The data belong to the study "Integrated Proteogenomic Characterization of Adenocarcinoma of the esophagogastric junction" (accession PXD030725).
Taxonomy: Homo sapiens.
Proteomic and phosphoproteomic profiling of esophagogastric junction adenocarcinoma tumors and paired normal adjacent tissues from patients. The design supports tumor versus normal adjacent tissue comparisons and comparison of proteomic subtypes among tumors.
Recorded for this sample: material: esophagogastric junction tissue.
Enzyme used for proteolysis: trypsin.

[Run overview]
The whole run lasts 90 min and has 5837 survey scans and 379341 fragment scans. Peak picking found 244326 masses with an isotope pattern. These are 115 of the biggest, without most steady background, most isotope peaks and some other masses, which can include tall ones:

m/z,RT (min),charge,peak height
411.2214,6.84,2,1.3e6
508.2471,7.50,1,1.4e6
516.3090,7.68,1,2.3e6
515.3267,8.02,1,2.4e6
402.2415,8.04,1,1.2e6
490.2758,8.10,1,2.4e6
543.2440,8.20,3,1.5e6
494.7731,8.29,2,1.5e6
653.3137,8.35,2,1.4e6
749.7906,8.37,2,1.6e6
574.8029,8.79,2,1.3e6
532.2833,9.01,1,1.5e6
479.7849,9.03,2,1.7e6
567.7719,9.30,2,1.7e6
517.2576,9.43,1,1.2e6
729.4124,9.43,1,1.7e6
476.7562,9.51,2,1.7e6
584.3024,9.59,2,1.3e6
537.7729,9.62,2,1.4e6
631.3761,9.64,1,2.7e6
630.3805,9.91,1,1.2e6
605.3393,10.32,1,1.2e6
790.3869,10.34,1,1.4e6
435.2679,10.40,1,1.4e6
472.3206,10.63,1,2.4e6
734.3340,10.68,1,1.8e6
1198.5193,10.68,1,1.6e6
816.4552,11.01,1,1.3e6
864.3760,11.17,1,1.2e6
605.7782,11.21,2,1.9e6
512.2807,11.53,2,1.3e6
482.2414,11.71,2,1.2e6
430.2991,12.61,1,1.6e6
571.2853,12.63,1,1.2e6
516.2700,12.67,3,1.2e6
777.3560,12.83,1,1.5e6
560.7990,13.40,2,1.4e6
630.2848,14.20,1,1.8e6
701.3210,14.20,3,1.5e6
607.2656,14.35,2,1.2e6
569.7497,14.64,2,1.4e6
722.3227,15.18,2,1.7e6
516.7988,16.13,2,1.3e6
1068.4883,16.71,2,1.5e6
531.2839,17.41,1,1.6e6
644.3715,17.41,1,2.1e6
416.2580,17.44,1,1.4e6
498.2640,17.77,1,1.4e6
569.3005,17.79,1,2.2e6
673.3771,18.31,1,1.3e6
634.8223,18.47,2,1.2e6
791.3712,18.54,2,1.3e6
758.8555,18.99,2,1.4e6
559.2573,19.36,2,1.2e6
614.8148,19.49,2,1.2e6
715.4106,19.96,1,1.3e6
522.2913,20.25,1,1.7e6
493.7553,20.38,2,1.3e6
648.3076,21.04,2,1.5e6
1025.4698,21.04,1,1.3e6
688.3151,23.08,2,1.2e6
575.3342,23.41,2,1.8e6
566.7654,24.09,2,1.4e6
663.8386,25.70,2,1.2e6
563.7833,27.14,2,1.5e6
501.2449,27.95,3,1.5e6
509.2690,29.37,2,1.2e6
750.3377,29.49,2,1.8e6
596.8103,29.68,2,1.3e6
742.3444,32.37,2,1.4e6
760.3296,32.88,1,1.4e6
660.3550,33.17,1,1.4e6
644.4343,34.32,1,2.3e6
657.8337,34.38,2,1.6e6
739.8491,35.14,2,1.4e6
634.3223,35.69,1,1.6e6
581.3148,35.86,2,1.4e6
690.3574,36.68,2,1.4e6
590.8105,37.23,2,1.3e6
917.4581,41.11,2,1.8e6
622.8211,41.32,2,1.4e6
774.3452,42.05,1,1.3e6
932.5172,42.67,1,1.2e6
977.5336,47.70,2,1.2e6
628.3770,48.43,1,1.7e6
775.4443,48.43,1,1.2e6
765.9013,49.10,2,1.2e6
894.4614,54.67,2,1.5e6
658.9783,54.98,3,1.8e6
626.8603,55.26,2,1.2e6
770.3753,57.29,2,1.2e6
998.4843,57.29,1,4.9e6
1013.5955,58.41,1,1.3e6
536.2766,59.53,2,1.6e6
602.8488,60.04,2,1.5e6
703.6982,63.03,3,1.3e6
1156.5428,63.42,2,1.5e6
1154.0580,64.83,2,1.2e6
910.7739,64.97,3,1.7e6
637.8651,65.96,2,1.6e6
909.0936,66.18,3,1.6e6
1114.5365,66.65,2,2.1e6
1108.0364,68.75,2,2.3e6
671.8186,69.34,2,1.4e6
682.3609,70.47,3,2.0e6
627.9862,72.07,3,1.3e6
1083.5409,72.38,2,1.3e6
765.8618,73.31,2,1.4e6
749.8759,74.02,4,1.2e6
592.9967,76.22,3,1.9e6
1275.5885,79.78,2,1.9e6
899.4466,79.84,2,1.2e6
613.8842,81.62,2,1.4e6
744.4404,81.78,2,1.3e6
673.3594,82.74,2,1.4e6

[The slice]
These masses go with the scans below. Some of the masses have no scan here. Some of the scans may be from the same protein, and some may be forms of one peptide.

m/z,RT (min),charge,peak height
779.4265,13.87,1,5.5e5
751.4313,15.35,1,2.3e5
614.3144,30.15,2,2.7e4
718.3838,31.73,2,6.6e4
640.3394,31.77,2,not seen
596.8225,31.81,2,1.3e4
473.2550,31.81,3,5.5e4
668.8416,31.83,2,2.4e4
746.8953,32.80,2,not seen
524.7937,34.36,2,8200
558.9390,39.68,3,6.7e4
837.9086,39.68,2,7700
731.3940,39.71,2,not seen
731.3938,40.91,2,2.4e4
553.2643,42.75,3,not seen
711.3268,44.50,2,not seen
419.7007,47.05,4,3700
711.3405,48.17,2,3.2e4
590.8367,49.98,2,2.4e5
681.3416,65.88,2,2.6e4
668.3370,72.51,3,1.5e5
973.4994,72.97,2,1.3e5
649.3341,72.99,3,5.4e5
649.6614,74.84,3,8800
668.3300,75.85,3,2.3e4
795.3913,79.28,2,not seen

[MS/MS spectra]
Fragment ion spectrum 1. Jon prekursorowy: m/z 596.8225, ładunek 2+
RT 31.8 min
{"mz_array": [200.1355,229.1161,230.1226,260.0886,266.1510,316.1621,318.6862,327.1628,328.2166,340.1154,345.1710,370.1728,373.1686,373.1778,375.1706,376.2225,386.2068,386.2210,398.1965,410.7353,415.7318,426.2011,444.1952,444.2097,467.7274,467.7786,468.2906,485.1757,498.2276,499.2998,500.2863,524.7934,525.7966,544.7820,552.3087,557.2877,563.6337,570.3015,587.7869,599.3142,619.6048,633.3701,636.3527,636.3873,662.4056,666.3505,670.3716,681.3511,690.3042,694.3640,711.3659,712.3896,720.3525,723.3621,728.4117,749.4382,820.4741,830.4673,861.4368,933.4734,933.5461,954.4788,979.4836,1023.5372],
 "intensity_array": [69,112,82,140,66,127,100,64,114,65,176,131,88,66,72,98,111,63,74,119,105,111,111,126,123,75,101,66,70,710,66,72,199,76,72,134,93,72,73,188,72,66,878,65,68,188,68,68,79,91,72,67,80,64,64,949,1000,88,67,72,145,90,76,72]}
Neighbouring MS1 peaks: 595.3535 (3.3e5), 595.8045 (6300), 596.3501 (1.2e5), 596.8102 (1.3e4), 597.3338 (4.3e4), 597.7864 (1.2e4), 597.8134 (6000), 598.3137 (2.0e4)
First choice: SGDIALHINPR - firm, 99%
Labelled peaks: y3 at 386.2210 | y4 at 499.2998 | y5 at 636.3527 | y5 2+ at 318.6862 | y6 at 749.4382 | y7 at 820.4741 | y7 2+ at 410.7353 | y8 at 933.5461 | y9 2+ at 524.7934 | b3 at 260.0886 | b4 at 373.1686 | b5 at 444.2097 | b6 at 557.2877 | b7 at 694.3640 | b5-H2O at 426.2011 | a7 at 666.3505 | int. DI at 229.1161

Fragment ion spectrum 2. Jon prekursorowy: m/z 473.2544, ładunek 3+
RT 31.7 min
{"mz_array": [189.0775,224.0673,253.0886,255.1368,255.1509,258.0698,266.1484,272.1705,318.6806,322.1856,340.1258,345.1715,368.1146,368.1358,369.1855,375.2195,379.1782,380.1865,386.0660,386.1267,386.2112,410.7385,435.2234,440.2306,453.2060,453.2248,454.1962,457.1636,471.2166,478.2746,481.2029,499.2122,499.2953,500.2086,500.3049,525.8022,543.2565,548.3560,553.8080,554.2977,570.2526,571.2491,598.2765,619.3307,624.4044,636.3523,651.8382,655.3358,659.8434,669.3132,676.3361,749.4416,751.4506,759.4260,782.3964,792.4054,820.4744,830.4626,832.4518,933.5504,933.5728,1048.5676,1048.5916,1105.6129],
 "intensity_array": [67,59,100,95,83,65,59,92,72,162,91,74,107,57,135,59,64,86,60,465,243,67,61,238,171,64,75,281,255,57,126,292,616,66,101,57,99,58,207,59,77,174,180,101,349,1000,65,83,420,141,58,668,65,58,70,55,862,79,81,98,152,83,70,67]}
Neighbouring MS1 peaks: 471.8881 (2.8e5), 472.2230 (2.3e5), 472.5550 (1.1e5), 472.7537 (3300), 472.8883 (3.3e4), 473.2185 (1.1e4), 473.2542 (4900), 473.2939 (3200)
First choice: VGSS[Dehydrated]GDIALHINPR - tentative, 40% / VGS[Dehydrated]SGDIALHINPR - tentative, 40% / VGSSGD[Dehydrated]IALHINPR - speculative, 5%
Labelled peaks for the leading candidate: y2 at 272.1705 | y3 at 386.2112 | y4 at 499.2953 | y5 at 636.3523 | y5 2+ at 318.6806 | y6 at 749.4416 | y6 2+ at 375.2195 | y7 at 820.4744 | y7 2+ at 410.7385 | y8 at 933.5728 | y9 at 1048.5916 | y10 at 1105.6129 | y13 2+ at 659.8434 | y13 3+ at 440.2306 | b7 at 598.2765 | b8 at 669.3132 | b9 at 782.3964 | y3-NH3 at 369.1855 | y5-NH3 at 619.3307 | int. ALH at 322.1856 | int. LHIN at 478.2746

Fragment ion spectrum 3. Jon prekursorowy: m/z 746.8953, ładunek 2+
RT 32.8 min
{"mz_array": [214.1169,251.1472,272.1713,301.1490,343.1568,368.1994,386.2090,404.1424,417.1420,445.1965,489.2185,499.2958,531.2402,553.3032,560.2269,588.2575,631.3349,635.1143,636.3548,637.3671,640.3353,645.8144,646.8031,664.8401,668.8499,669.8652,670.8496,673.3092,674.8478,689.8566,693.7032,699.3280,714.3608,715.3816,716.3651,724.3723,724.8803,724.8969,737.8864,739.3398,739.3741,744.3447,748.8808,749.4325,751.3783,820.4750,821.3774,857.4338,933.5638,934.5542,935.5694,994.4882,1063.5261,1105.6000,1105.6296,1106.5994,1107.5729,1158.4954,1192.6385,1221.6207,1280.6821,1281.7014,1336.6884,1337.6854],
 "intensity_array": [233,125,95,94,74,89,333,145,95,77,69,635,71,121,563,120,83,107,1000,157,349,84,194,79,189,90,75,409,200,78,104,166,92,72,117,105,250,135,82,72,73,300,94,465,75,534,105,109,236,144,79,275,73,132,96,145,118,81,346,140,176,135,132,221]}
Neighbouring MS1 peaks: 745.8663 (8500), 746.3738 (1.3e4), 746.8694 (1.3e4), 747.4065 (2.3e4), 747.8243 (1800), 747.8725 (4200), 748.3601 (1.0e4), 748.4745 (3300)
Compared with scan 1, the neutral mass is about 300.15 Da heavier. Recurring here: scan 1's y4, y5, y6, y7 and y8. Shifted by that mass: scan 1's b3 to 560.2269 (b6 here), b4 to 673.3092 (b7 here), b5 to 744.3447 (b8 here), b6 to 857.4338 (b9 here), b7 to 994.4882 (b10 here).
First choice: [Carbamidomethyl]-VGSSGDIALHINPR - good, 90%
Labelled peaks: y2 at 272.1713 | y3 at 386.2090 | y4 at 499.2958 | y5 at 636.3548 | y6 at 749.4325 | y7 at 820.4750 | y8 at 933.5638 | y10 at 1105.6000 | y10 2+ at 553.3032 | y11 at 1192.6385 | y12 2+ at 640.3353 | y13 at 1336.6884 | y13 2+ at 668.8499 | b2 at 214.1169 | b3 at 301.1490 | b5 at 445.1965 | b6 at 560.2269 | b7 at 673.3092 | b8 at 744.3447 | b9 at 857.4338 | b10 at 994.4882 | b11 at 1107.5729 | b12 at 1221.6207 | y3-H2O at 368.1994 | y12-H2O 2+ at 631.3349 | precursor-H2O 2+ at 737.8864 | int. LH at 251.1472 | y10 isotope at 1106.5994

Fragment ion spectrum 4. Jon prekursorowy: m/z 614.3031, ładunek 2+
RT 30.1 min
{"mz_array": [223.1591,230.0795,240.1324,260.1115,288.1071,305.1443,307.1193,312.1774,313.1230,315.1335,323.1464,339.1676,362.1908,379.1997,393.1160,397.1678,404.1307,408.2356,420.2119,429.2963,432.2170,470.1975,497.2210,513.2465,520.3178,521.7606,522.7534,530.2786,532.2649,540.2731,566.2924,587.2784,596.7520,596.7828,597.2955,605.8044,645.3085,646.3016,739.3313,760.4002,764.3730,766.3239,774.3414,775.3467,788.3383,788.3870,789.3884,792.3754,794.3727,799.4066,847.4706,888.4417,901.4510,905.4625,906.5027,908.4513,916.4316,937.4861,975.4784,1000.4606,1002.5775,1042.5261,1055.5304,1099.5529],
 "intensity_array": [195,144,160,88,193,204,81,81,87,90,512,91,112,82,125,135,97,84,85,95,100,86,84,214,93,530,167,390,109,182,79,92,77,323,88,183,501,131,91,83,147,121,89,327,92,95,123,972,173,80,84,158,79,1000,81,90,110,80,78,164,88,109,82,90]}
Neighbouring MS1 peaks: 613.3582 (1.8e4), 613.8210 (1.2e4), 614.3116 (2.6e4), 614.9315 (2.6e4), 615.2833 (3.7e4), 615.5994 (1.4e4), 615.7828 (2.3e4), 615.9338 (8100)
First choice: GQHLFDFAHR - firm, 99%
Labelled peaks: y2 at 312.1774 | y4 at 530.2786 | y5 at 645.3085 | y6 at 792.3754 | y7 at 905.4625 | y8 at 1042.5261 | y8 2+ at 521.7606 | b3 at 323.1464 | b8 at 916.4316 | y6-NH3 at 775.3467 | y7-NH3 at 888.4417 | y8-NH3 2+ at 513.2465

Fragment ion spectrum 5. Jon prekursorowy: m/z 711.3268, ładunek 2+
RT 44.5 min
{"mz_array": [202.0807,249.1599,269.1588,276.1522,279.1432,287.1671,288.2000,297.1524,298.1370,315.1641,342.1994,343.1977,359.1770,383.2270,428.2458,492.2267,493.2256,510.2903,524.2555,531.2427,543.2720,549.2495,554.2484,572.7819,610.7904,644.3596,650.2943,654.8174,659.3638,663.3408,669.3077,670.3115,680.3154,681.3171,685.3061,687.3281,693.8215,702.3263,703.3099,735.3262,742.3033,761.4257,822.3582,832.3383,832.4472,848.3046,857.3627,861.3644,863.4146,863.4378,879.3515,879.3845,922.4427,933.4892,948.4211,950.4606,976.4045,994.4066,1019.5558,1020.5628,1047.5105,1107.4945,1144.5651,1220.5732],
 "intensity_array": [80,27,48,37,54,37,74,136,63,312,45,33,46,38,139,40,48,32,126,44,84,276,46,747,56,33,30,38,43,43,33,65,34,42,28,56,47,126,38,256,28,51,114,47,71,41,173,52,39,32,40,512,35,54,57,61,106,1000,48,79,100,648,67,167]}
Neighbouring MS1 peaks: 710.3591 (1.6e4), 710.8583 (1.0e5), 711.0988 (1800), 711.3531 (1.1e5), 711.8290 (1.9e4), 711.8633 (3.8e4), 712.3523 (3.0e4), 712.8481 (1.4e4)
First choice: NSLLN[Deamidated]GSWGSEEK - firm, 99%
Labelled peaks: y2 at 276.1522 | y4 at 492.2267 | y5 at 549.2495 | y6 at 735.3262 | y7 at 822.3582 | y8 at 879.3845 | y9 at 994.4066 | y10 at 1107.4945 | y10 2+ at 554.2484 | y11 at 1220.5732 | y11 2+ at 610.7904 | b2 at 202.0807 | b3 at 315.1641 | b4 at 428.2458 | b5 at 543.2720 | b7 at 687.3281 | y5-H2O at 531.2427 | y8-H2O at 861.3644 | y9-H2O at 976.4045 | b3-H2O at 297.1524 | b3-NH3 at 298.1370 | a3 at 287.1671 | precursor-H2O 2+ at 702.3263 | int. LLN[Deamidated] at 342.1994

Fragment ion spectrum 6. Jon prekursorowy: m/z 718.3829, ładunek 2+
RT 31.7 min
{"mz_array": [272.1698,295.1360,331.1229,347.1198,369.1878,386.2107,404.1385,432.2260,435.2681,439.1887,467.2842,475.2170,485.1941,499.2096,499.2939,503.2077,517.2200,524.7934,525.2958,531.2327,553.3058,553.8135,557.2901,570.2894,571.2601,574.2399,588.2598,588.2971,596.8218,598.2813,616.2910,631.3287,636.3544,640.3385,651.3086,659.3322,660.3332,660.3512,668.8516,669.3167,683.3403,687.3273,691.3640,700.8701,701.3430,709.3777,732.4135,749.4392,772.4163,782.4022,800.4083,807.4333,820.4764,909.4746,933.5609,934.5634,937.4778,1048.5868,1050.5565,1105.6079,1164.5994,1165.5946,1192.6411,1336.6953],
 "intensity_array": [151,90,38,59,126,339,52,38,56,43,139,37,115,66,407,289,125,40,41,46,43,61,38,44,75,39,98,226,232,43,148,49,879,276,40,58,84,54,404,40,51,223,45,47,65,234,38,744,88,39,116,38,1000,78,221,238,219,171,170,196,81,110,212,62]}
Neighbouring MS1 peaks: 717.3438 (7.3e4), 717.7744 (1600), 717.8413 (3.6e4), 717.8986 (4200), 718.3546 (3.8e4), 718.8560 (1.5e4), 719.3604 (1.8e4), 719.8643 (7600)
Compared with scan 3, the neutral mass is about 57.02 Da lighter. Recurring here: scan 3's y7, y8, y10, y10 2+, y11, y12 2+, y13 and y13 2+. Shifted by that mass: scan 3's b6 to 503.2077, b7 to 616.2910, b8 to 687.3273, b9 to 800.4083, b10 to 937.4778.
First choice: VGSSGDIALHINPR - firm, 99%
Labelled peaks: y2 at 272.1698 | y3 at 386.2107 | y4 at 499.2939 | y5 at 636.3544 | y6 at 749.4392 | y7 at 820.4764 | y8 at 933.5609 | y8 2+ at 467.2842 | y9 at 1048.5868 | y9 2+ at 524.7934 | y10 at 1105.6079 | y10 2+ at 553.3058 | y11 at 1192.6411 | y11 2+ at 596.8218 | y12 2+ at 640.3385 | y13 at 1336.6953 | y13 2+ at 668.8516 | b6 at 503.2077 | b7 at 616.2910 | b8 at 687.3273 | b9 at 800.4083 | b10 at 937.4778 | b11 at 1050.5565 | b12 at 1164.5994 | b13 2+ at 631.3287 | y3-NH3 at 369.1878 | y6-NH3 at 732.4135 | y13-NH3 2+ at 660.3332 | b6-H2O at 485.1941 | b7-H2O at 598.2813 | b8-H2O at 669.3167 | b9-H2O at 782.4022 | a6 at 475.2170 | a7 at 588.2971 | a8 at 659.3322 | a9 at 772.4163 | a10 at 909.4746 | precursor-H2O 2+ at 709.3777 | int. SSGD at 347.1198 | int. IALH at 435.2681 | y9 2+ isotope at 525.2958 | y8 isotope at 934.5634 | b12 isotope at 1165.5946

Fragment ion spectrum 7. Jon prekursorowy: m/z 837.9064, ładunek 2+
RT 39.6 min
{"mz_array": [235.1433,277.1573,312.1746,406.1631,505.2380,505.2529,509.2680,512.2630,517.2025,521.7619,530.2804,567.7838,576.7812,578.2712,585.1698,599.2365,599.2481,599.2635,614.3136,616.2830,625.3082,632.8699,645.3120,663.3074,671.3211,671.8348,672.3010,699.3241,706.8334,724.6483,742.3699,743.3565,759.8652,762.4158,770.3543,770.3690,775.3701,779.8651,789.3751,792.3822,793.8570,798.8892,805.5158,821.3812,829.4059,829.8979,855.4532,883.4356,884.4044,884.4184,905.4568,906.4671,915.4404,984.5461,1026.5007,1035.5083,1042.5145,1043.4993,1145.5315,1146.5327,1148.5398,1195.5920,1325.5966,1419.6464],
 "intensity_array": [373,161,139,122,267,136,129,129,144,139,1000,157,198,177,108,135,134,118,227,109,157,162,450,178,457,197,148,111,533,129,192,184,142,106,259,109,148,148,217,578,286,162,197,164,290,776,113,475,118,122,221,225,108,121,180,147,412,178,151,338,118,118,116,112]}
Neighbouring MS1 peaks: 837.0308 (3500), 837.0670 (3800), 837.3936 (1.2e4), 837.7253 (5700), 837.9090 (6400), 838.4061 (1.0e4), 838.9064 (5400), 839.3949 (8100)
Compared with scan 4, this peptide measures about 447.21 Da heavier. Shared peaks include scan 4's y2, y4, y5, y6, y7, y8 and y8 2+. Moved by the same mass: scan 4's b3 to 770.3543 (b7 here).
First choice: VYANGQHLFDFAHR - firm, 99%
Labelled peaks: y2 at 312.1746 | y4 at 530.2804 | y5 at 645.3120 | y6 at 792.3822 | y7 at 905.4568 | y8 at 1042.5145 | y8 2+ at 521.7619 | y11 2+ at 671.3211 | y12 2+ at 706.8334 | b5 at 505.2380 | b7 at 770.3543 | b8 at 883.4356 | b10 at 1145.5315 | y9-H2O 2+ at 576.7812 | y13-NH3 2+ at 779.8651 | a2 at 235.1433 | y7 isotope at 906.4671

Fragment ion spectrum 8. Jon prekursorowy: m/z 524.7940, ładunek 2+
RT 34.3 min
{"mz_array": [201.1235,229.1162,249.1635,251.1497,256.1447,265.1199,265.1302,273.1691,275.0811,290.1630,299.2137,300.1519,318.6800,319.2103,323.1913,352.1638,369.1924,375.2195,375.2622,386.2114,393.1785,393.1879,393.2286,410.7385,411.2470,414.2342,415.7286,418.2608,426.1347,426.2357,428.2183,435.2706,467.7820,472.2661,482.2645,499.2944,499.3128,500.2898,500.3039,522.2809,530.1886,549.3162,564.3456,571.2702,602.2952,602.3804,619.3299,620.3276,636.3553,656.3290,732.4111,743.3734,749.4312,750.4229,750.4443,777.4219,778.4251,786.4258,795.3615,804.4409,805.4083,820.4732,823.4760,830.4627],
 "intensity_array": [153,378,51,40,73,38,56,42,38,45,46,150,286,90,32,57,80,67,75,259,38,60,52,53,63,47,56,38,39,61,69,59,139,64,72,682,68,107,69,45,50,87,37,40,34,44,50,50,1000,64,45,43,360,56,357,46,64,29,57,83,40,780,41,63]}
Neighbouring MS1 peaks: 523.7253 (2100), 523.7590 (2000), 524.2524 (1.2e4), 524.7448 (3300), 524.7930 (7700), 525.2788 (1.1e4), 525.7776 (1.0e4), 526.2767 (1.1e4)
Against scan 1, the neutral mass is about 144.06 Da lighter. Shared peaks include scan 1's y3, y4, y5, y5 2+, y6, y7 and y7 2+. Moved by the same mass: that scan's b4 to 229.1162 (b2 here), b5 to 300.1519 (b3 here).
First choice: DIALHINPR - fair, 65% / DIALHLNPR - speculative, 35%
Labelled peaks for the leading candidate: y3 at 386.2114 | y4 at 499.2944 | y5 at 636.3553 | y5 2+ at 318.6800 | y6 at 749.4312 | y6 2+ at 375.2195 | y7 at 820.4732 | y7 2+ at 410.7385 | b2 at 229.1162 | b3 at 300.1519 | b7 at 777.4219 | y4-NH3 at 482.2645 | y5-NH3 at 619.3299 | y6-NH3 at 732.4111 | b6-H2O 2+ at 323.1913 | a2 at 201.1235 | int. LH at 251.1497 | int. IALH at 435.2706

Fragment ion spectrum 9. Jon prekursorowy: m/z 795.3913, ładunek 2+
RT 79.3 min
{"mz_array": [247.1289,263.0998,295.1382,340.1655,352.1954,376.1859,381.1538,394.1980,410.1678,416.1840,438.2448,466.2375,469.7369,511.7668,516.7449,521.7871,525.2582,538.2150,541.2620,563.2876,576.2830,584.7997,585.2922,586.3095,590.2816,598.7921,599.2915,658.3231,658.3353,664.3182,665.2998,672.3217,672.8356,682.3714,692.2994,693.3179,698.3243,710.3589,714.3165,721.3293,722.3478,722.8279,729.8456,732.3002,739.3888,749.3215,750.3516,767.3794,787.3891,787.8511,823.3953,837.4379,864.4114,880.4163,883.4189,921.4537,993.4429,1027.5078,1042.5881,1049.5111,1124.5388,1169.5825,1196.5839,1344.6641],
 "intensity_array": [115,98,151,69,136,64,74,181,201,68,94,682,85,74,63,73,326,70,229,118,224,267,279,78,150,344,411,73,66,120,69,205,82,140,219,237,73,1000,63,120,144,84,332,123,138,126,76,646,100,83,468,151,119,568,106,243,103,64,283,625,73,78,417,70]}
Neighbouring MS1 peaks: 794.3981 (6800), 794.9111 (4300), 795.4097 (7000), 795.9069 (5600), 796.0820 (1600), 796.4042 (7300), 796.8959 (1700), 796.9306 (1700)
First choice: ITHNPFGPGQFFDL - firm, 99%
Labelled peaks: y2 at 247.1289 | y3 at 394.1980 | y4 at 541.2620 | y7 at 823.3953 | y8 at 880.4163 | y10 at 1124.5388 | b3 at 352.1954 | b4 at 466.2375 | b5 at 563.2876 | b6 at 710.3589 | b7 at 767.3794 | b9 at 921.4537 | b10 at 1049.5111 | b10 2+ at 525.2582 | b11 at 1196.5839 | b11 2+ at 598.7921 | b12 2+ at 672.3217 | b13 2+ at 729.8456 | y3-H2O at 376.1859 | b7-NH3 at 750.3516 | b10-NH3 2+ at 516.7449 | b11-NH3 2+ at 590.2816 | b13-NH3 2+ at 721.3293 | a4 at 438.2448 | a7 at 739.3888 | int. FD at 263.0998 | int. FFD at 410.1678 | int. PGQFFD at 692.2994 | b11 2+ isotope at 599.2915

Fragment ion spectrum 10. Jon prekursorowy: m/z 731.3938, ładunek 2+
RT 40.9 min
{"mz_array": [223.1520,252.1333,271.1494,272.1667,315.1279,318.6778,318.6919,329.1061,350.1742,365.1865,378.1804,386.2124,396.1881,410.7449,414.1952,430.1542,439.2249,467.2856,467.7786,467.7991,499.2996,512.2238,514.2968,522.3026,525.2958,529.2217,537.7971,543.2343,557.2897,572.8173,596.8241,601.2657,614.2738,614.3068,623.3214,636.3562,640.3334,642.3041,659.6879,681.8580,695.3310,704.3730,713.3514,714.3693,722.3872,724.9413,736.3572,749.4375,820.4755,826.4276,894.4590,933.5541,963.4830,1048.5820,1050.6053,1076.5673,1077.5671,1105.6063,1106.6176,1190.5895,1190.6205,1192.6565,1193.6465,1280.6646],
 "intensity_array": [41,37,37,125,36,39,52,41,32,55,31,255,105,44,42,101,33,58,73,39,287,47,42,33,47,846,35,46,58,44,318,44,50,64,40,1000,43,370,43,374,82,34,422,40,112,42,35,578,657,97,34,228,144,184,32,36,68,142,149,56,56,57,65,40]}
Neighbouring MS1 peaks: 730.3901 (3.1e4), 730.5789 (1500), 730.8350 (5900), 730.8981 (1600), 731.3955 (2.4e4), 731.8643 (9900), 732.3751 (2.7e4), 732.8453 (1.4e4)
Relative to scan 6, this peptide measures about 26.02 Da heavier. Recurring here: scan 6's y7, y8, y8 2+, y9, y10, y11, y11 2+ and y12 2+. Moved by the same mass: scan 6's b6 to 529.2217, b7 to 642.3041, b8 to 713.3514, b9 to 826.4276, b10 to 963.4830.
First choice: [Delta:H(2)C(2)]-VGSSGDIALHINPR - fair, 70% / something unlisted - speculative, 30%
Labelled peaks: y2 at 272.1667 | y3 at 386.2124 | y4 at 499.2996 | y5 at 636.3562 | y6 at 749.4375 | y7 at 820.4755 | y7 2+ at 410.7449 | y8 at 933.5541 | y8 2+ at 467.2856 | y9 at 1048.5820 | y10 at 1105.6063 | y11 at 1192.6565 | y11 2+ at 596.8241 | y12 2+ at 640.3334 | b5 at 414.1952 | b6 at 529.2217 | b7 at 642.3041 | b8 at 713.3514 | b9 at 826.4276 | b10 at 963.4830 | b11 at 1076.5673 | b12 at 1190.6205 | b3-H2O at 252.1333 | b5-H2O at 396.1881 | b8-H2O at 695.3310 | a7 at 614.3068 | precursor-H2O 2+ at 722.3872 | y10 isotope at 1106.6176

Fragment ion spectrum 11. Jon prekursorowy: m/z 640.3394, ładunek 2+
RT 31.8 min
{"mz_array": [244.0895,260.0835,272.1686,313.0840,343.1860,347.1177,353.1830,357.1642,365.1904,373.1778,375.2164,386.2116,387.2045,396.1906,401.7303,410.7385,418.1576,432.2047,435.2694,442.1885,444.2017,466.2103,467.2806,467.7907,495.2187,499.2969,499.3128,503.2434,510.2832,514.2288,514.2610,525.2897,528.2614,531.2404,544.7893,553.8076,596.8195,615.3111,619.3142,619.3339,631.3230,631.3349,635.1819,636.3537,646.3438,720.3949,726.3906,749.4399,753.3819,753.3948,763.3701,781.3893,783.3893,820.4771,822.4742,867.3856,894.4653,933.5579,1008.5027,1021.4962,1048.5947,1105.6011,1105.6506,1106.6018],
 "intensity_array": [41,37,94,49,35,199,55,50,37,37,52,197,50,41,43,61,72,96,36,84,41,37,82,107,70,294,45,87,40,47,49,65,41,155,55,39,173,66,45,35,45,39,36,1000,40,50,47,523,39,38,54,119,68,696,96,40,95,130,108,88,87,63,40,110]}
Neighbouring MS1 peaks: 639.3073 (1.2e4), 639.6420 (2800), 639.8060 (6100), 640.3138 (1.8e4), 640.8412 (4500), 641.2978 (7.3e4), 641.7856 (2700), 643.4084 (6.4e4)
Against scan 1, the neutral mass is about 87.03 Da heavier. Shared peaks include scan 1's y3, y4, y5, y6, y7, y7 2+ and y8. Shifted by that mass: that scan's b3 to 347.1177 (b4 here), b5 to 531.2404 (b6 here), b7 to 781.3893 (b8 here).
First choice: SSGDIALHINPR - firm, 99%
Labelled peaks: y2 at 272.1686 | y3 at 386.2116 | y4 at 499.2969 | y5 at 636.3537 | y6 at 749.4399 | y6 2+ at 375.2164 | y7 at 820.4771 | y7 2+ at 410.7385 | y8 at 933.5579 | y8 2+ at 467.2806 | y9 at 1048.5947 | y10 at 1105.6011 | y11 2+ at 596.8195 | b4 at 347.1177 | b6 at 531.2404 | b8 at 781.3893 | b9 at 894.4653 | b10 at 1008.5027 | y5-NH3 at 619.3339 | y10-NH3 2+ at 544.7893 | b5-H2O at 442.1885 | b8-H2O at 763.3701 | a6 at 503.2434 | a8 at 753.3819 | precursor-H2O 2+ at 631.3349 | int. HIN at 365.1904 | int. IALH at 435.2694

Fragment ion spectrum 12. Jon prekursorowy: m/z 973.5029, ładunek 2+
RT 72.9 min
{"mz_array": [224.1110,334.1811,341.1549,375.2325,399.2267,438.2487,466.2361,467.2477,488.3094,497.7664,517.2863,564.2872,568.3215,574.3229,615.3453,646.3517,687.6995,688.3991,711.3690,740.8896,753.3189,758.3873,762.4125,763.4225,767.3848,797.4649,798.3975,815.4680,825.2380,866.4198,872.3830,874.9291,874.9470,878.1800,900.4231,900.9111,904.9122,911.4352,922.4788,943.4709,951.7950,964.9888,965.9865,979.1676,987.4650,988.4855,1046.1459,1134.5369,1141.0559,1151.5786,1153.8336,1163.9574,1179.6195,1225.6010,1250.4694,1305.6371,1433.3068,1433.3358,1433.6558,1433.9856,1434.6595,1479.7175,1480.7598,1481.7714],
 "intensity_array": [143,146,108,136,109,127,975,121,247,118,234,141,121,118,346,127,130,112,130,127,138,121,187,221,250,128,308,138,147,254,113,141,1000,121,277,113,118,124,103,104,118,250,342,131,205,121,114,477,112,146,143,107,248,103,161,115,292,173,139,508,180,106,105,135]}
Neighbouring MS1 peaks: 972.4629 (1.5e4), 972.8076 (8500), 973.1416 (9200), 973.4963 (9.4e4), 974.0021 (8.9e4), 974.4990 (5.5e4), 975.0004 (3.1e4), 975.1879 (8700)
Compared with scan 9, the neutral mass is about 356.22 Da heavier. The peaks in common include scan 9's b4 and b7. Shifted by that mass: that scan's y7 to 1179.6195 (y10 here), y10 to 1480.7598 (y13 here).
First choice: ITHNPFGPGQFFDLSIR - good, 90%
Labelled peaks: y3 at 375.2325 | y4 at 488.3094 | y10 at 1179.6195 | y13 at 1480.7598 | y13 2+ at 740.8896 | y15 2+ at 866.4198 | b4 at 466.2361 | b7 at 767.3848 | b3-H2O at 334.1811 | precursor-NH3 2+ at 964.9888 | y13 isotope at 1481.7714

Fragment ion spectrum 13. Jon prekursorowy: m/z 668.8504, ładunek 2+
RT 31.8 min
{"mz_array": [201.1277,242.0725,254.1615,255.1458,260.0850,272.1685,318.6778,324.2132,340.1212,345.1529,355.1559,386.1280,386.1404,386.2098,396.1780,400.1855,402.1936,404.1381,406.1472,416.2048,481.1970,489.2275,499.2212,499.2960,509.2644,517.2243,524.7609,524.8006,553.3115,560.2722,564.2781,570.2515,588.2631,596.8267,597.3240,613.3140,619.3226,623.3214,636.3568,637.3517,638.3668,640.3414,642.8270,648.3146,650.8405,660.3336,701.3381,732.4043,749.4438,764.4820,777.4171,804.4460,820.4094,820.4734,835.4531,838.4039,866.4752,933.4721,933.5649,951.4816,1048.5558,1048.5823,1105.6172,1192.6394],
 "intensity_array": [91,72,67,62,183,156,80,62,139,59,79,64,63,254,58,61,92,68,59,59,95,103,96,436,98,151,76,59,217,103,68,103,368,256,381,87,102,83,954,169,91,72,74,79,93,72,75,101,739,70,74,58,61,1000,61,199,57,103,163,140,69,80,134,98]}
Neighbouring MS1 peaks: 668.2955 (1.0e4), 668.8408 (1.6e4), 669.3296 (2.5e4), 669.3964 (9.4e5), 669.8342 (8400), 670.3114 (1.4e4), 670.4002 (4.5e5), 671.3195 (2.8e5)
Against scan 11, the neutral mass is about 57.02 Da heavier. Recurring here: that scan's y4, y5, y6, y7, y8, y9, y10 and y11 2+. Shifted by that mass: that scan's b4 to 404.1381 (b5 here), b6 to 588.2631 (b7 here), b8 to 838.4039 (b9 here), b9 to 951.4816 (b10 here).
First choice: GSSGDIALHINPR - firm, 99%
Labelled peaks: y2 at 272.1685 | y3 at 386.2098 | y4 at 499.2960 | y5 at 636.3568 | y6 at 749.4438 | y7 at 820.4734 | y8 at 933.5649 | y9 at 1048.5823 | y9 2+ at 524.8006 | y10 at 1105.6172 | y10 2+ at 553.3115 | y11 at 1192.6394 | y11 2+ at 596.8267 | y12 2+ at 640.3414 | b5 at 404.1381 | b6 at 517.2243 | b7 at 588.2631 | b8 at 701.3381 | b9 at 838.4039 | b10 at 951.4816 | y2-H2O at 254.1615 | y2-NH3 at 255.1458 | y5-NH3 at 619.3226 | y6-NH3 at 732.4043 | b5-H2O at 386.1280 | b6-H2O at 499.2212 | b7-H2O at 570.2515 | b9-H2O at 820.4094 | b10-H2O at 933.4721 | b11-NH3 2+ at 524.7609 | a6 at 489.2275 | precursor-NH3 2+ at 660.3336 | int. SGD at 260.0850

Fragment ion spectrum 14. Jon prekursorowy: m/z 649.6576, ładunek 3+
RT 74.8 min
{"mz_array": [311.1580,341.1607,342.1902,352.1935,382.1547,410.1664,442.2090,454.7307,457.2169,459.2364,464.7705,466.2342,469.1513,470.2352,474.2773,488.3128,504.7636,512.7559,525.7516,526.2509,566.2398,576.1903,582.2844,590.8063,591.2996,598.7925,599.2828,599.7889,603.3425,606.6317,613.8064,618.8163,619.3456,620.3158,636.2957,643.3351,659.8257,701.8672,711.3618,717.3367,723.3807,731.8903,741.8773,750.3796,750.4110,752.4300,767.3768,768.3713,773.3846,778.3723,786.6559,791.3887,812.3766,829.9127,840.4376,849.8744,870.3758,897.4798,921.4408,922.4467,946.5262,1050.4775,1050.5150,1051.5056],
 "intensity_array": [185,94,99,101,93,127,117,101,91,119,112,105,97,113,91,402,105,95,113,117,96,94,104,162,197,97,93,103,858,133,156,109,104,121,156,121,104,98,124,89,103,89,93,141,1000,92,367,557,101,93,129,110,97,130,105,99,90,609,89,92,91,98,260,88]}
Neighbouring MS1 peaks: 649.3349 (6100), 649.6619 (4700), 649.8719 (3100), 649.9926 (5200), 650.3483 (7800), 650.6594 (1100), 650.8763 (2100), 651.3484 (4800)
Against scan 12, this peptide measures about 0.96 Da heavier. Shared peaks include scan 12's b4, b7 and y4.
First choice: ITHNPFGPGQ[Deamidated]FFDLSIR - fair, 75% / ITHN[Deamidated]PFGPGQFFDLSIR - speculative, 10% / ITHNPFGPGQFFDLSIR as its M+1 isotope - speculative, 5%
Labelled peaks for the leading candidate: y4 at 488.3128 | y5 at 603.3425 | y6 at 750.4110 | y7 at 897.4798 | y10 2+ at 590.8063 | b3 at 352.1935 | b4 at 466.2342 | b7 at 767.3768 | b9 at 921.4408 | b10 at 1050.5150 | b10 2+ at 525.7516 | b11 2+ at 599.2828 | y8-H2O 2+ at 504.7636 | y10-NH3 2+ at 582.2844 | b14-NH3 2+ at 778.3723 | int. FFD at 410.1664 | b10 2+ isotope at 526.2509 | b11 2+ isotope at 599.7889 | b9 isotope at 922.4467

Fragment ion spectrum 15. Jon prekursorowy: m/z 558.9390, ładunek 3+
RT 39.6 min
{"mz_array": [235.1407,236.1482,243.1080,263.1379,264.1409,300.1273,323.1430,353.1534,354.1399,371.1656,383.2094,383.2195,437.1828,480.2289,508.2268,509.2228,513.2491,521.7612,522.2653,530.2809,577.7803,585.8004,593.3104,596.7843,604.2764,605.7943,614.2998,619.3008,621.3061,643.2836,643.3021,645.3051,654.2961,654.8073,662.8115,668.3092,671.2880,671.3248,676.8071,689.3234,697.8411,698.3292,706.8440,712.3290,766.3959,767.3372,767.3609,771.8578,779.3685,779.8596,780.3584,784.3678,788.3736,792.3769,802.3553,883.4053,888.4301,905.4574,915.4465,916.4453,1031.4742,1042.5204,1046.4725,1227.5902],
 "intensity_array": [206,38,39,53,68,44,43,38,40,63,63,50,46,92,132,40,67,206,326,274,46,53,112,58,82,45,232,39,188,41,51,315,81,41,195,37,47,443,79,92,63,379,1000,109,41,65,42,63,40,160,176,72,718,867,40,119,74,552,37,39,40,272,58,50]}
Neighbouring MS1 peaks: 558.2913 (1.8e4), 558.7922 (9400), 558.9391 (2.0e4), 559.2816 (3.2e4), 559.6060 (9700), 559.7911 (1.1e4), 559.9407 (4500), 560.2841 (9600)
The same neutral mass as scan 7, in a different charge state and at about the same time. Recurring here: scan 7's y4, y5, y6, y7, y8, y8 2+, y11 2+ and y12 2+.
First choice: VYANGQHLFDFAHR - firm, 99%
Labelled peaks: y3 at 383.2195 | y4 at 530.2809 | y5 at 645.3051 | y6 at 792.3769 | y7 at 905.4574 | y8 at 1042.5204 | y8 2+ at 521.7612 | y9 2+ at 585.8004 | y10 at 1227.5902 | y10 2+ at 614.2998 | y11 2+ at 671.3248 | y12 2+ at 706.8440 | y13 2+ at 788.3736 | b2 at 263.1379 | y4-NH3 at 513.2491 | y7-NH3 at 888.4301 | y10-NH3 2+ at 605.7943 | y11-NH3 2+ at 662.8115 | y12-H2O 2+ at 697.8411 | y12-NH3 2+ at 698.3292 | y13-H2O 2+ at 779.3685 | y13-NH3 2+ at 779.8596 | a2 at 235.1407 | int. ANG at 243.1080 | int. NGQ at 300.1273 | int. GQH at 323.1430 | int. ANGQ at 371.1656 | y13-NH3 2+ isotope at 780.3584

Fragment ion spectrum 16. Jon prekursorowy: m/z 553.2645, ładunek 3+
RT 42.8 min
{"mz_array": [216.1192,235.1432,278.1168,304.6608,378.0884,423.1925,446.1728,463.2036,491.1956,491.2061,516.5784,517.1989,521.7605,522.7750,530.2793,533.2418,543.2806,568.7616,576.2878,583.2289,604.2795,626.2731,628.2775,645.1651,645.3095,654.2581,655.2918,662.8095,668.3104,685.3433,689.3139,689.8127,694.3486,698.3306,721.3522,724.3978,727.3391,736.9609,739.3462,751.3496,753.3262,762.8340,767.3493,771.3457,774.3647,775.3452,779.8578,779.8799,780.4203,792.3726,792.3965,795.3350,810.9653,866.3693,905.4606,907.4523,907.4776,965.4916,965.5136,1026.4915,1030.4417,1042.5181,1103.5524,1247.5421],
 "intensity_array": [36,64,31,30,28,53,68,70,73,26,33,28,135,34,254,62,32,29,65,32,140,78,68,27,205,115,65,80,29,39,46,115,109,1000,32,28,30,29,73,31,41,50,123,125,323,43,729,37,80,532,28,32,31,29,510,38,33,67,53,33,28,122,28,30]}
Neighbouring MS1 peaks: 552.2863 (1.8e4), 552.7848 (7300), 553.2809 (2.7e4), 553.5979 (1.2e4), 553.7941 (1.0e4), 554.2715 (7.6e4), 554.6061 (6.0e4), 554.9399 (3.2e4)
First choice: VYAN[Ammonia-loss]GQHLFDFAHR - tentative, 50% / VYANGQ[Ammonia-loss]HLFDFAHR - speculative, 25% / something unlisted - speculative, 25%
Labelled peaks for the leading candidate: y4 at 530.2793 | y5 at 645.3095 | y6 at 792.3726 | y7 at 905.4606 | y8 at 1042.5181 | y8 2+ at 521.7605 | y11 2+ at 662.8095 | y12 2+ at 698.3306 | y13 2+ at 779.8578 | b7 at 753.3262 | y5-NH3 at 628.2775 | y6-H2O at 774.3647 | y6-NH3 at 775.3452 | y12-H2O 2+ at 689.3139 | y12-NH3 2+ at 689.8127 | y13-NH3 2+ at 771.3457 | a2 at 235.1432

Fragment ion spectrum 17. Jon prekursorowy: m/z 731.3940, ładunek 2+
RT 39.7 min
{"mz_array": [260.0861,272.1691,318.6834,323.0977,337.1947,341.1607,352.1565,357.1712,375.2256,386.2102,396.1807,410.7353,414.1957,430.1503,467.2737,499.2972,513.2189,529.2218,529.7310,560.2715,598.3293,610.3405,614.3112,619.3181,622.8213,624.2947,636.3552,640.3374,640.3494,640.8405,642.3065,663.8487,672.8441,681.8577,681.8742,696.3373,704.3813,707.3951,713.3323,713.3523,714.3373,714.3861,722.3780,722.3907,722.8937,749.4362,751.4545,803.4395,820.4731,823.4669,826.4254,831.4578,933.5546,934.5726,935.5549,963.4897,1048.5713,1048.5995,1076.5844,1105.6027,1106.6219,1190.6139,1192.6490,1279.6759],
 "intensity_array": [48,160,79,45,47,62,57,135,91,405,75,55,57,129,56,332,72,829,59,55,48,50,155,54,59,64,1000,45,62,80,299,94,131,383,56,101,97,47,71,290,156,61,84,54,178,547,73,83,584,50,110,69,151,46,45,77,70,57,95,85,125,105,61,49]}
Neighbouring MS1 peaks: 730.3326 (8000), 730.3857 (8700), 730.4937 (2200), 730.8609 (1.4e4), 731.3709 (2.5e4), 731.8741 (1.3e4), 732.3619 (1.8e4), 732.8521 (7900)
First choice: [Delta:H(2)C(2)]-VGSSGDIALHINPR - tentative, 40% / something unlisted - tentative, 60%
Labelled peaks: y2 at 272.1691 | y3 at 386.2102 | y4 at 499.2972 | y5 at 636.3552 | y6 at 749.4362 | y7 at 820.4731 | y7 2+ at 410.7353 | y8 at 933.5546 | y8 2+ at 467.2737 | y9 at 1048.5995 | y10 at 1105.6027 | y11 at 1192.6490 | y12 at 1279.6759 | y12 2+ at 640.3374 | b4 at 357.1712 | b5 at 414.1957 | b6 at 529.2218 | b7 at 642.3065 | b8 at 713.3523 | b9 at 826.4254 | b10 at 963.4897 | b11 at 1076.5844 | b12 at 1190.6139 | y5-NH3 at 619.3181 | y7-NH3 at 803.4395 | b5-H2O at 396.1807 | b7-H2O at 624.2947 | a7 at 614.3112 | a11 at 1048.5713 | precursor-H2O 2+ at 722.3907 | int. SGD at 260.0861

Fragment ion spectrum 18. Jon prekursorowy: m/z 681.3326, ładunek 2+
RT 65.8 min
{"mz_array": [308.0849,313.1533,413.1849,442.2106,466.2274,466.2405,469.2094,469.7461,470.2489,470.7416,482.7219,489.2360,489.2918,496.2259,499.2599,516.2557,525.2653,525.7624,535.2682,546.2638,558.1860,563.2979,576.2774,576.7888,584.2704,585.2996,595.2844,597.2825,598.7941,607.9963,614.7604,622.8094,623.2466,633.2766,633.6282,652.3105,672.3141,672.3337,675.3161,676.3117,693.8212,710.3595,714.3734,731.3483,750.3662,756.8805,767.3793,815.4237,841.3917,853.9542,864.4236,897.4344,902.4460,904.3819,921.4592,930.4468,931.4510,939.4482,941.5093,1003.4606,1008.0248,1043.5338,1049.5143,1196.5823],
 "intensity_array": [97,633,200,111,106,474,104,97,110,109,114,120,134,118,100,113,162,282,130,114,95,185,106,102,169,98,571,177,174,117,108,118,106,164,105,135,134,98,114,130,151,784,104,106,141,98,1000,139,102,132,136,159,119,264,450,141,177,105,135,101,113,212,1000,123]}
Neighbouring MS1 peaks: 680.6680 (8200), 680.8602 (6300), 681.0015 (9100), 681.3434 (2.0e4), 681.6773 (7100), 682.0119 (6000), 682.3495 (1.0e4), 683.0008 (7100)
Against scan 9, this peptide measures about 228.12 Da lighter. Recurring here: scan 9's b5, b6, b7, b9, b10, b10 2+, b11 and b11 2+. Shifted by that mass: scan 9's y4 to 313.1533 (y2 here), y7 to 595.2844 (y5 here), y8 to 652.3105 (y6 here).
First choice: ITHNPFGPGQFF - firm, 99%
Labelled peaks: y2 at 313.1533 | y5 at 595.2844 | y6 at 652.3105 | b4 at 466.2405 | b5 at 563.2979 | b6 at 710.3595 | b7 at 767.3793 | b8 at 864.4236 | b9 at 921.4592 | b10 at 1049.5143 | b10 2+ at 525.2653 | b11 at 1196.5823 | b11 2+ at 598.7941 | b5-NH3 at 546.2638 | b7-NH3 at 750.3662 | b10-H2O 2+ at 516.2557 | precursor-H2O 2+ at 672.3337 | int. HNPF at 496.2259

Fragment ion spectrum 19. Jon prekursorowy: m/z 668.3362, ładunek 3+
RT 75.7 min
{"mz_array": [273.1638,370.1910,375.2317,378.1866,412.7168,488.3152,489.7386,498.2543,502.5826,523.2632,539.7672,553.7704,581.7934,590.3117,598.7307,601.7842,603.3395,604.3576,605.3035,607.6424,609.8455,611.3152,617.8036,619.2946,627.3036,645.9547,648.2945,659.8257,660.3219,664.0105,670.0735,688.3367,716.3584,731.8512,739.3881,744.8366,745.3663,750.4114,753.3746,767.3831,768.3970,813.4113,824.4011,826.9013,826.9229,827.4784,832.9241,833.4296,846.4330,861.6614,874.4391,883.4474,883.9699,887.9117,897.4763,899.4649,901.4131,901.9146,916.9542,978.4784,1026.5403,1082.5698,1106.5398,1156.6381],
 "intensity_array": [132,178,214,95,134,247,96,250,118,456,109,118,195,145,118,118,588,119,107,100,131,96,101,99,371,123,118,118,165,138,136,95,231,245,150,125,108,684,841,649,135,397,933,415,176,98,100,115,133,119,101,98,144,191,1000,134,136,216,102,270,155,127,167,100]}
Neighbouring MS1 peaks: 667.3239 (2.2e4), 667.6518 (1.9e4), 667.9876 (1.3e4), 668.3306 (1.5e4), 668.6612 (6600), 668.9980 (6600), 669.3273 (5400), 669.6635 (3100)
First choice: [Carbamidomethyl]-ITHNPFGPGQFFDLSIR - tentative, 45% / ITH[Carbamidomethyl]NPFGPGQFFDLSIR - speculative, 30% / something unlisted - speculative, 25%
Labelled peaks for the leading candidate: y3 at 375.2317 | y4 at 488.3152 | y5 at 603.3395 | y6 at 750.4114 | y7 at 897.4763 | y9 at 1082.5698 | y10 2+ at 590.3117 | y16 2+ at 916.9542 | b4 at 523.2632 | b6 at 767.3831 | b7 at 824.4011 | b9 at 978.4784 | b9 2+ at 489.7386 | b10 at 1106.5398 | b10 2+ at 553.7704 | b11 2+ at 627.3036 | y10-NH3 2+ at 581.7934 | a6 at 739.3881

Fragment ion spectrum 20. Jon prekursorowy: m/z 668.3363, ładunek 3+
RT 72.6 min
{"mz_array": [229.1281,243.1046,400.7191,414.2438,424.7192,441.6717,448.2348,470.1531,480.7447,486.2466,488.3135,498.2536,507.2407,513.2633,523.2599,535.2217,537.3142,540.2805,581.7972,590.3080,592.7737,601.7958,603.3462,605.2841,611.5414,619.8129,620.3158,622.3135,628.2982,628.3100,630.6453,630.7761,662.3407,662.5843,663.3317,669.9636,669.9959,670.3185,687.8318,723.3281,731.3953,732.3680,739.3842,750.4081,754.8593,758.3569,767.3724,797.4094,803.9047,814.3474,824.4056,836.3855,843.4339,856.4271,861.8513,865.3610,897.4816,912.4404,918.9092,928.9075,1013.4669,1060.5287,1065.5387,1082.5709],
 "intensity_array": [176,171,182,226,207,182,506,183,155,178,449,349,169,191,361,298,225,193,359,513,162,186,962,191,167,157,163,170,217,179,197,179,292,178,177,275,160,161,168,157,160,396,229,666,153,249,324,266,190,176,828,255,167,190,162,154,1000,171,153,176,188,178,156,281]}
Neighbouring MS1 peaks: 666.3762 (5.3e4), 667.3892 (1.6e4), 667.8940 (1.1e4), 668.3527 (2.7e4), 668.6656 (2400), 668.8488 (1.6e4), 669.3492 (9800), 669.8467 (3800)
First choice: [Carbamidomethyl]-ITHNPFGPGQFFDLSIR - speculative, 35% / ITH[Carbamidomethyl]NPFGPGQFFDLSIR - speculative, 30% / something unlisted - speculative, 35%
Labelled peaks for the leading candidate: y4 at 488.3135 | y5 at 603.3462 | y6 at 750.4081 | y7 at 897.4816 | y9 at 1082.5709 | y10 2+ at 590.3080 | b4 at 523.2599 | b5 at 620.3158 | b6 at 767.3724 | b7 at 824.4056 | b13 2+ at 758.3569 | y9-NH3 at 1065.5387 | y10-NH3 2+ at 581.7972 | y13-NH3 2+ at 732.3680 | b9-H2O 2+ at 480.7447 | a6 at 739.3842 | precursor-H2O 3+ at 662.3407

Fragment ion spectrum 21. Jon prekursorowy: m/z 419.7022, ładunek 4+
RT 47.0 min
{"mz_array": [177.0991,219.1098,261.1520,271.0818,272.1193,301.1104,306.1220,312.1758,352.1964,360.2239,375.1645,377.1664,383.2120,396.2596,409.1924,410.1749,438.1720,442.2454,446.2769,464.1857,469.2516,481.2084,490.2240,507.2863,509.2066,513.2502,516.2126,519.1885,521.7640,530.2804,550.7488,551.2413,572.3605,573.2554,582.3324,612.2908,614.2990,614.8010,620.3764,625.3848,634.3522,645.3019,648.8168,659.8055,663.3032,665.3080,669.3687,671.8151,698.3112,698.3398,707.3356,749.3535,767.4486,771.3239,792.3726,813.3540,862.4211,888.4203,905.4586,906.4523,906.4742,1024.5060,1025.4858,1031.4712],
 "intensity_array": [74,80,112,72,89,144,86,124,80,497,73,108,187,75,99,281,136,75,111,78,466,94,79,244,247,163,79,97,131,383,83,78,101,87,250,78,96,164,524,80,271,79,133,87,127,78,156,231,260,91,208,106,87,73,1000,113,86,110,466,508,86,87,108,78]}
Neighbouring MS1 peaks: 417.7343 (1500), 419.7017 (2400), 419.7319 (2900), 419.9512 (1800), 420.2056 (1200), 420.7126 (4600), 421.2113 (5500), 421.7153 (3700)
Relative to scan 7, the neutral mass is about 0.98 Da heavier. Recurring here: that scan's y2, y4, y5, y6, y7 and y8 2+. Moved by the same mass, divided by the ion's charge: scan 7's y11 2+ to 671.8151, y12 2+ to 707.3356.
First choice: VYAN[Deamidated]GQHLFDFAHR - good, 95%
Labelled peaks: y2 at 312.1758 | y3 at 383.2120 | y4 at 530.2804 | y5 at 645.3019 | y6 at 792.3726 | y7 at 905.4586 | y8 2+ at 521.7640 | y10 2+ at 614.2990 | y11 2+ at 671.8151 | y12 2+ at 707.3356 | y4-NH3 at 513.2502 | y7-NH3 at 888.4203 | y8-H2O at 1024.5060 | y8-NH3 at 1025.4858 | y11-NH3 2+ at 663.3032 | b7-H2O 2+ at 377.1664 | int. N[Deamidated]GQ at 301.1104 | int. N[Deamidated]GQH at 438.1720 | int. FDFA at 481.2084

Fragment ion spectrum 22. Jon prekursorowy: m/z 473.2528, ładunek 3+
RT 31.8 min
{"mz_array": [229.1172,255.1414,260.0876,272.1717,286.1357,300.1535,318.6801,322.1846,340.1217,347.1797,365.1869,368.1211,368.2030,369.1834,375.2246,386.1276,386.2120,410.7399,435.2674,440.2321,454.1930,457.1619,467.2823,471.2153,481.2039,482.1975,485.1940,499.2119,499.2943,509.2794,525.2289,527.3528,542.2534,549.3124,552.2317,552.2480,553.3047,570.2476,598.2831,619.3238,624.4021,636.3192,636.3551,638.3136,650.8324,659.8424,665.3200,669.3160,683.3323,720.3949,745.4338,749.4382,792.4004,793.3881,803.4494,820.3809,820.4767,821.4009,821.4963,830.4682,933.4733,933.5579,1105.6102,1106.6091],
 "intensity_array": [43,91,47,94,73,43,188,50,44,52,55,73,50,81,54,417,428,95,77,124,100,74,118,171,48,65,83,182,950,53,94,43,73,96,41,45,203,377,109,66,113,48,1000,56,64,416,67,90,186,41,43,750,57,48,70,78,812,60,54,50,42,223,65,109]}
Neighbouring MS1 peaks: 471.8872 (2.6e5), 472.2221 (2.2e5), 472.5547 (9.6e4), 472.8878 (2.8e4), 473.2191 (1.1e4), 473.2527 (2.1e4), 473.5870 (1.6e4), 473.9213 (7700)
First choice: VGS[Dehydrated]SGDIALHINPR - tentative, 45% / VGSS[Dehydrated]GDIALHINPR - tentative, 45%
Labelled peaks for the leading candidate: y2 at 272.1717 | y3 at 386.2120 | y4 at 499.2943 | y5 at 636.3551 | y5 2+ at 318.6801 | y6 at 749.4382 | y6 2+ at 375.2246 | y7 at 820.4767 | y7 2+ at 410.7399 | y8 at 933.5579 | y8 2+ at 467.2823 | y10 at 1105.6102 | y10 2+ at 553.3047 | y13 2+ at 659.8424 | y13 3+ at 440.2321 | b6 at 485.1940 | b7 at 598.2831 | b8 at 669.3160 | y2-NH3 at 255.1414 | y3-H2O at 368.2030 | y3-NH3 at 369.1834 | y5-NH3 at 619.3238 | y7-NH3 at 803.4494 | y13-H2O 2+ at 650.8324 | int. DI at 229.1172 | int. SGD at 260.0876 | int. GDI at 286.1357 | int. DIA at 300.1535 | int. ALH at 322.1846 | int. IALH at 435.2674

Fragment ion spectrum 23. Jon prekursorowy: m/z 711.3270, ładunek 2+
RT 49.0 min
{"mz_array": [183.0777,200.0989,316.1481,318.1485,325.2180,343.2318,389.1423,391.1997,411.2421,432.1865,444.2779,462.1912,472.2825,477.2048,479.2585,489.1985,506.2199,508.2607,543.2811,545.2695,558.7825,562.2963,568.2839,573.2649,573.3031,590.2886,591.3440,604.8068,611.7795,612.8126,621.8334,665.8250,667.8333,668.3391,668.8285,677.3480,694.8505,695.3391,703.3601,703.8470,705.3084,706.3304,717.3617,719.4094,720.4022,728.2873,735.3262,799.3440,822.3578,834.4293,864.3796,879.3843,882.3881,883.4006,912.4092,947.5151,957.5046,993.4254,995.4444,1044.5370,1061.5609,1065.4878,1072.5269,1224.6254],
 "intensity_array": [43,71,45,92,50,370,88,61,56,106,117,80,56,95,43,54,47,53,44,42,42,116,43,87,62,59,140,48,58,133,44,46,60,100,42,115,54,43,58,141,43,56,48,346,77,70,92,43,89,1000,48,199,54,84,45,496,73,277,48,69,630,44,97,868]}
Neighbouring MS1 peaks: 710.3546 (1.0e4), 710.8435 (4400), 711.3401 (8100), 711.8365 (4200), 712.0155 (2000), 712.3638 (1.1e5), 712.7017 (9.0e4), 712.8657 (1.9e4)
Same precursor as scan 5, but 4 min later. A modification may sit on another residue here, which would move the fragments between the two sites. Recurring here: that scan's b5, y6, y7 and y8.
First choice: N[Deamidated]SLLNGSWGSEEK - tentative, 55% / something unlisted - tentative, 45%
Labelled peaks: y6 at 735.3262 | y7 at 822.3578 | y8 at 879.3843 | y9 at 993.4254 | b3 at 316.1481 | b5 at 543.2811 | b9-H2O at 912.4092

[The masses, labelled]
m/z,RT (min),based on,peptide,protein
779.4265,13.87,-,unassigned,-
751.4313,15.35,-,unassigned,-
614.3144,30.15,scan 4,GQHLFDFAHR,LGALS4
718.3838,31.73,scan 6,VGSSGDIALHINPR,LGALS4
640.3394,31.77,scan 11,SSGDIALHINPR,LGALS4
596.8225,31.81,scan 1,SGDIALHINPR,LGALS4
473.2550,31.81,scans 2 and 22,VGS[Dehydrated]SGDIALHINPR (site uncertain),LGALS4
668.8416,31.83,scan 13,GSSGDIALHINPR,LGALS4
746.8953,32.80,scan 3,[Carbamidomethyl]-VGSSGDIALHINPR,LGALS4
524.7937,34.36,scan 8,DIALHINPR (I or L uncertain),LGALS4 (or a close relative)
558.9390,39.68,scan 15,VYANGQHLFDFAHR,LGALS4
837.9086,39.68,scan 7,VYANGQHLFDFAHR,LGALS4
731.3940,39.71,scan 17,[Delta:H(2)C(2)]-VGSSGDIALHINPR (only a guess),"LGALS4, if the peptide is right"
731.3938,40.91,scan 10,[Delta:H(2)C(2)]-VGSSGDIALHINPR (uncertain),"LGALS4, if the peptide is right"
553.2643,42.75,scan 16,VYAN[Ammonia-loss]GQHLFDFAHR (only a guess),"LGALS4, if the peptide is right"
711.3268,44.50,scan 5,NSLLN[Deamidated]GSWGSEEK,LGALS4
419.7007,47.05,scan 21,VYAN[Deamidated]GQHLFDFAHR,LGALS4
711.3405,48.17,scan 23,N[Deamidated]SLLNGSWGSEEK (uncertain),"LGALS4, if the peptide is right"
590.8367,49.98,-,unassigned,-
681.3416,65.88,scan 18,ITHNPFGPGQFF,LGALS4
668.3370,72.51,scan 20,[Carbamidomethyl]-ITHNPFGPGQFFDLSIR (only a guess),"LGALS4, if the peptide is right"
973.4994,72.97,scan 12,ITHNPFGPGQFFDLSIR,LGALS4
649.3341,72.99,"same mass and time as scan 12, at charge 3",ITHNPFGPGQFFDLSIR,LGALS4
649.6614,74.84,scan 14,ITHNPFGPGQ[Deamidated]FFDLSIR (modification uncertain),LGALS4
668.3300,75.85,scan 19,[Carbamidomethyl]-ITHNPFGPGQFFDLSIR (only a guess),"LGALS4, if the peptide is right"
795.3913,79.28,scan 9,ITHNPFGPGQFFDL,LGALS4

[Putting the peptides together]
- Scans 1, 2, 3, 4, 5, 6, 7, 8, 9, 11, 12, 13, 14, 15, 18, 21 and 22: 11 peptides of Galectin-4 (LGALS4, P56470). These scans cover residues 227-240, 249-261, 263-279 and 287-300 of its 323 residues. 1 of the peptides could also come from a close relative. Scans 10, 16, 17, 19, 20 and 23 may belong here too.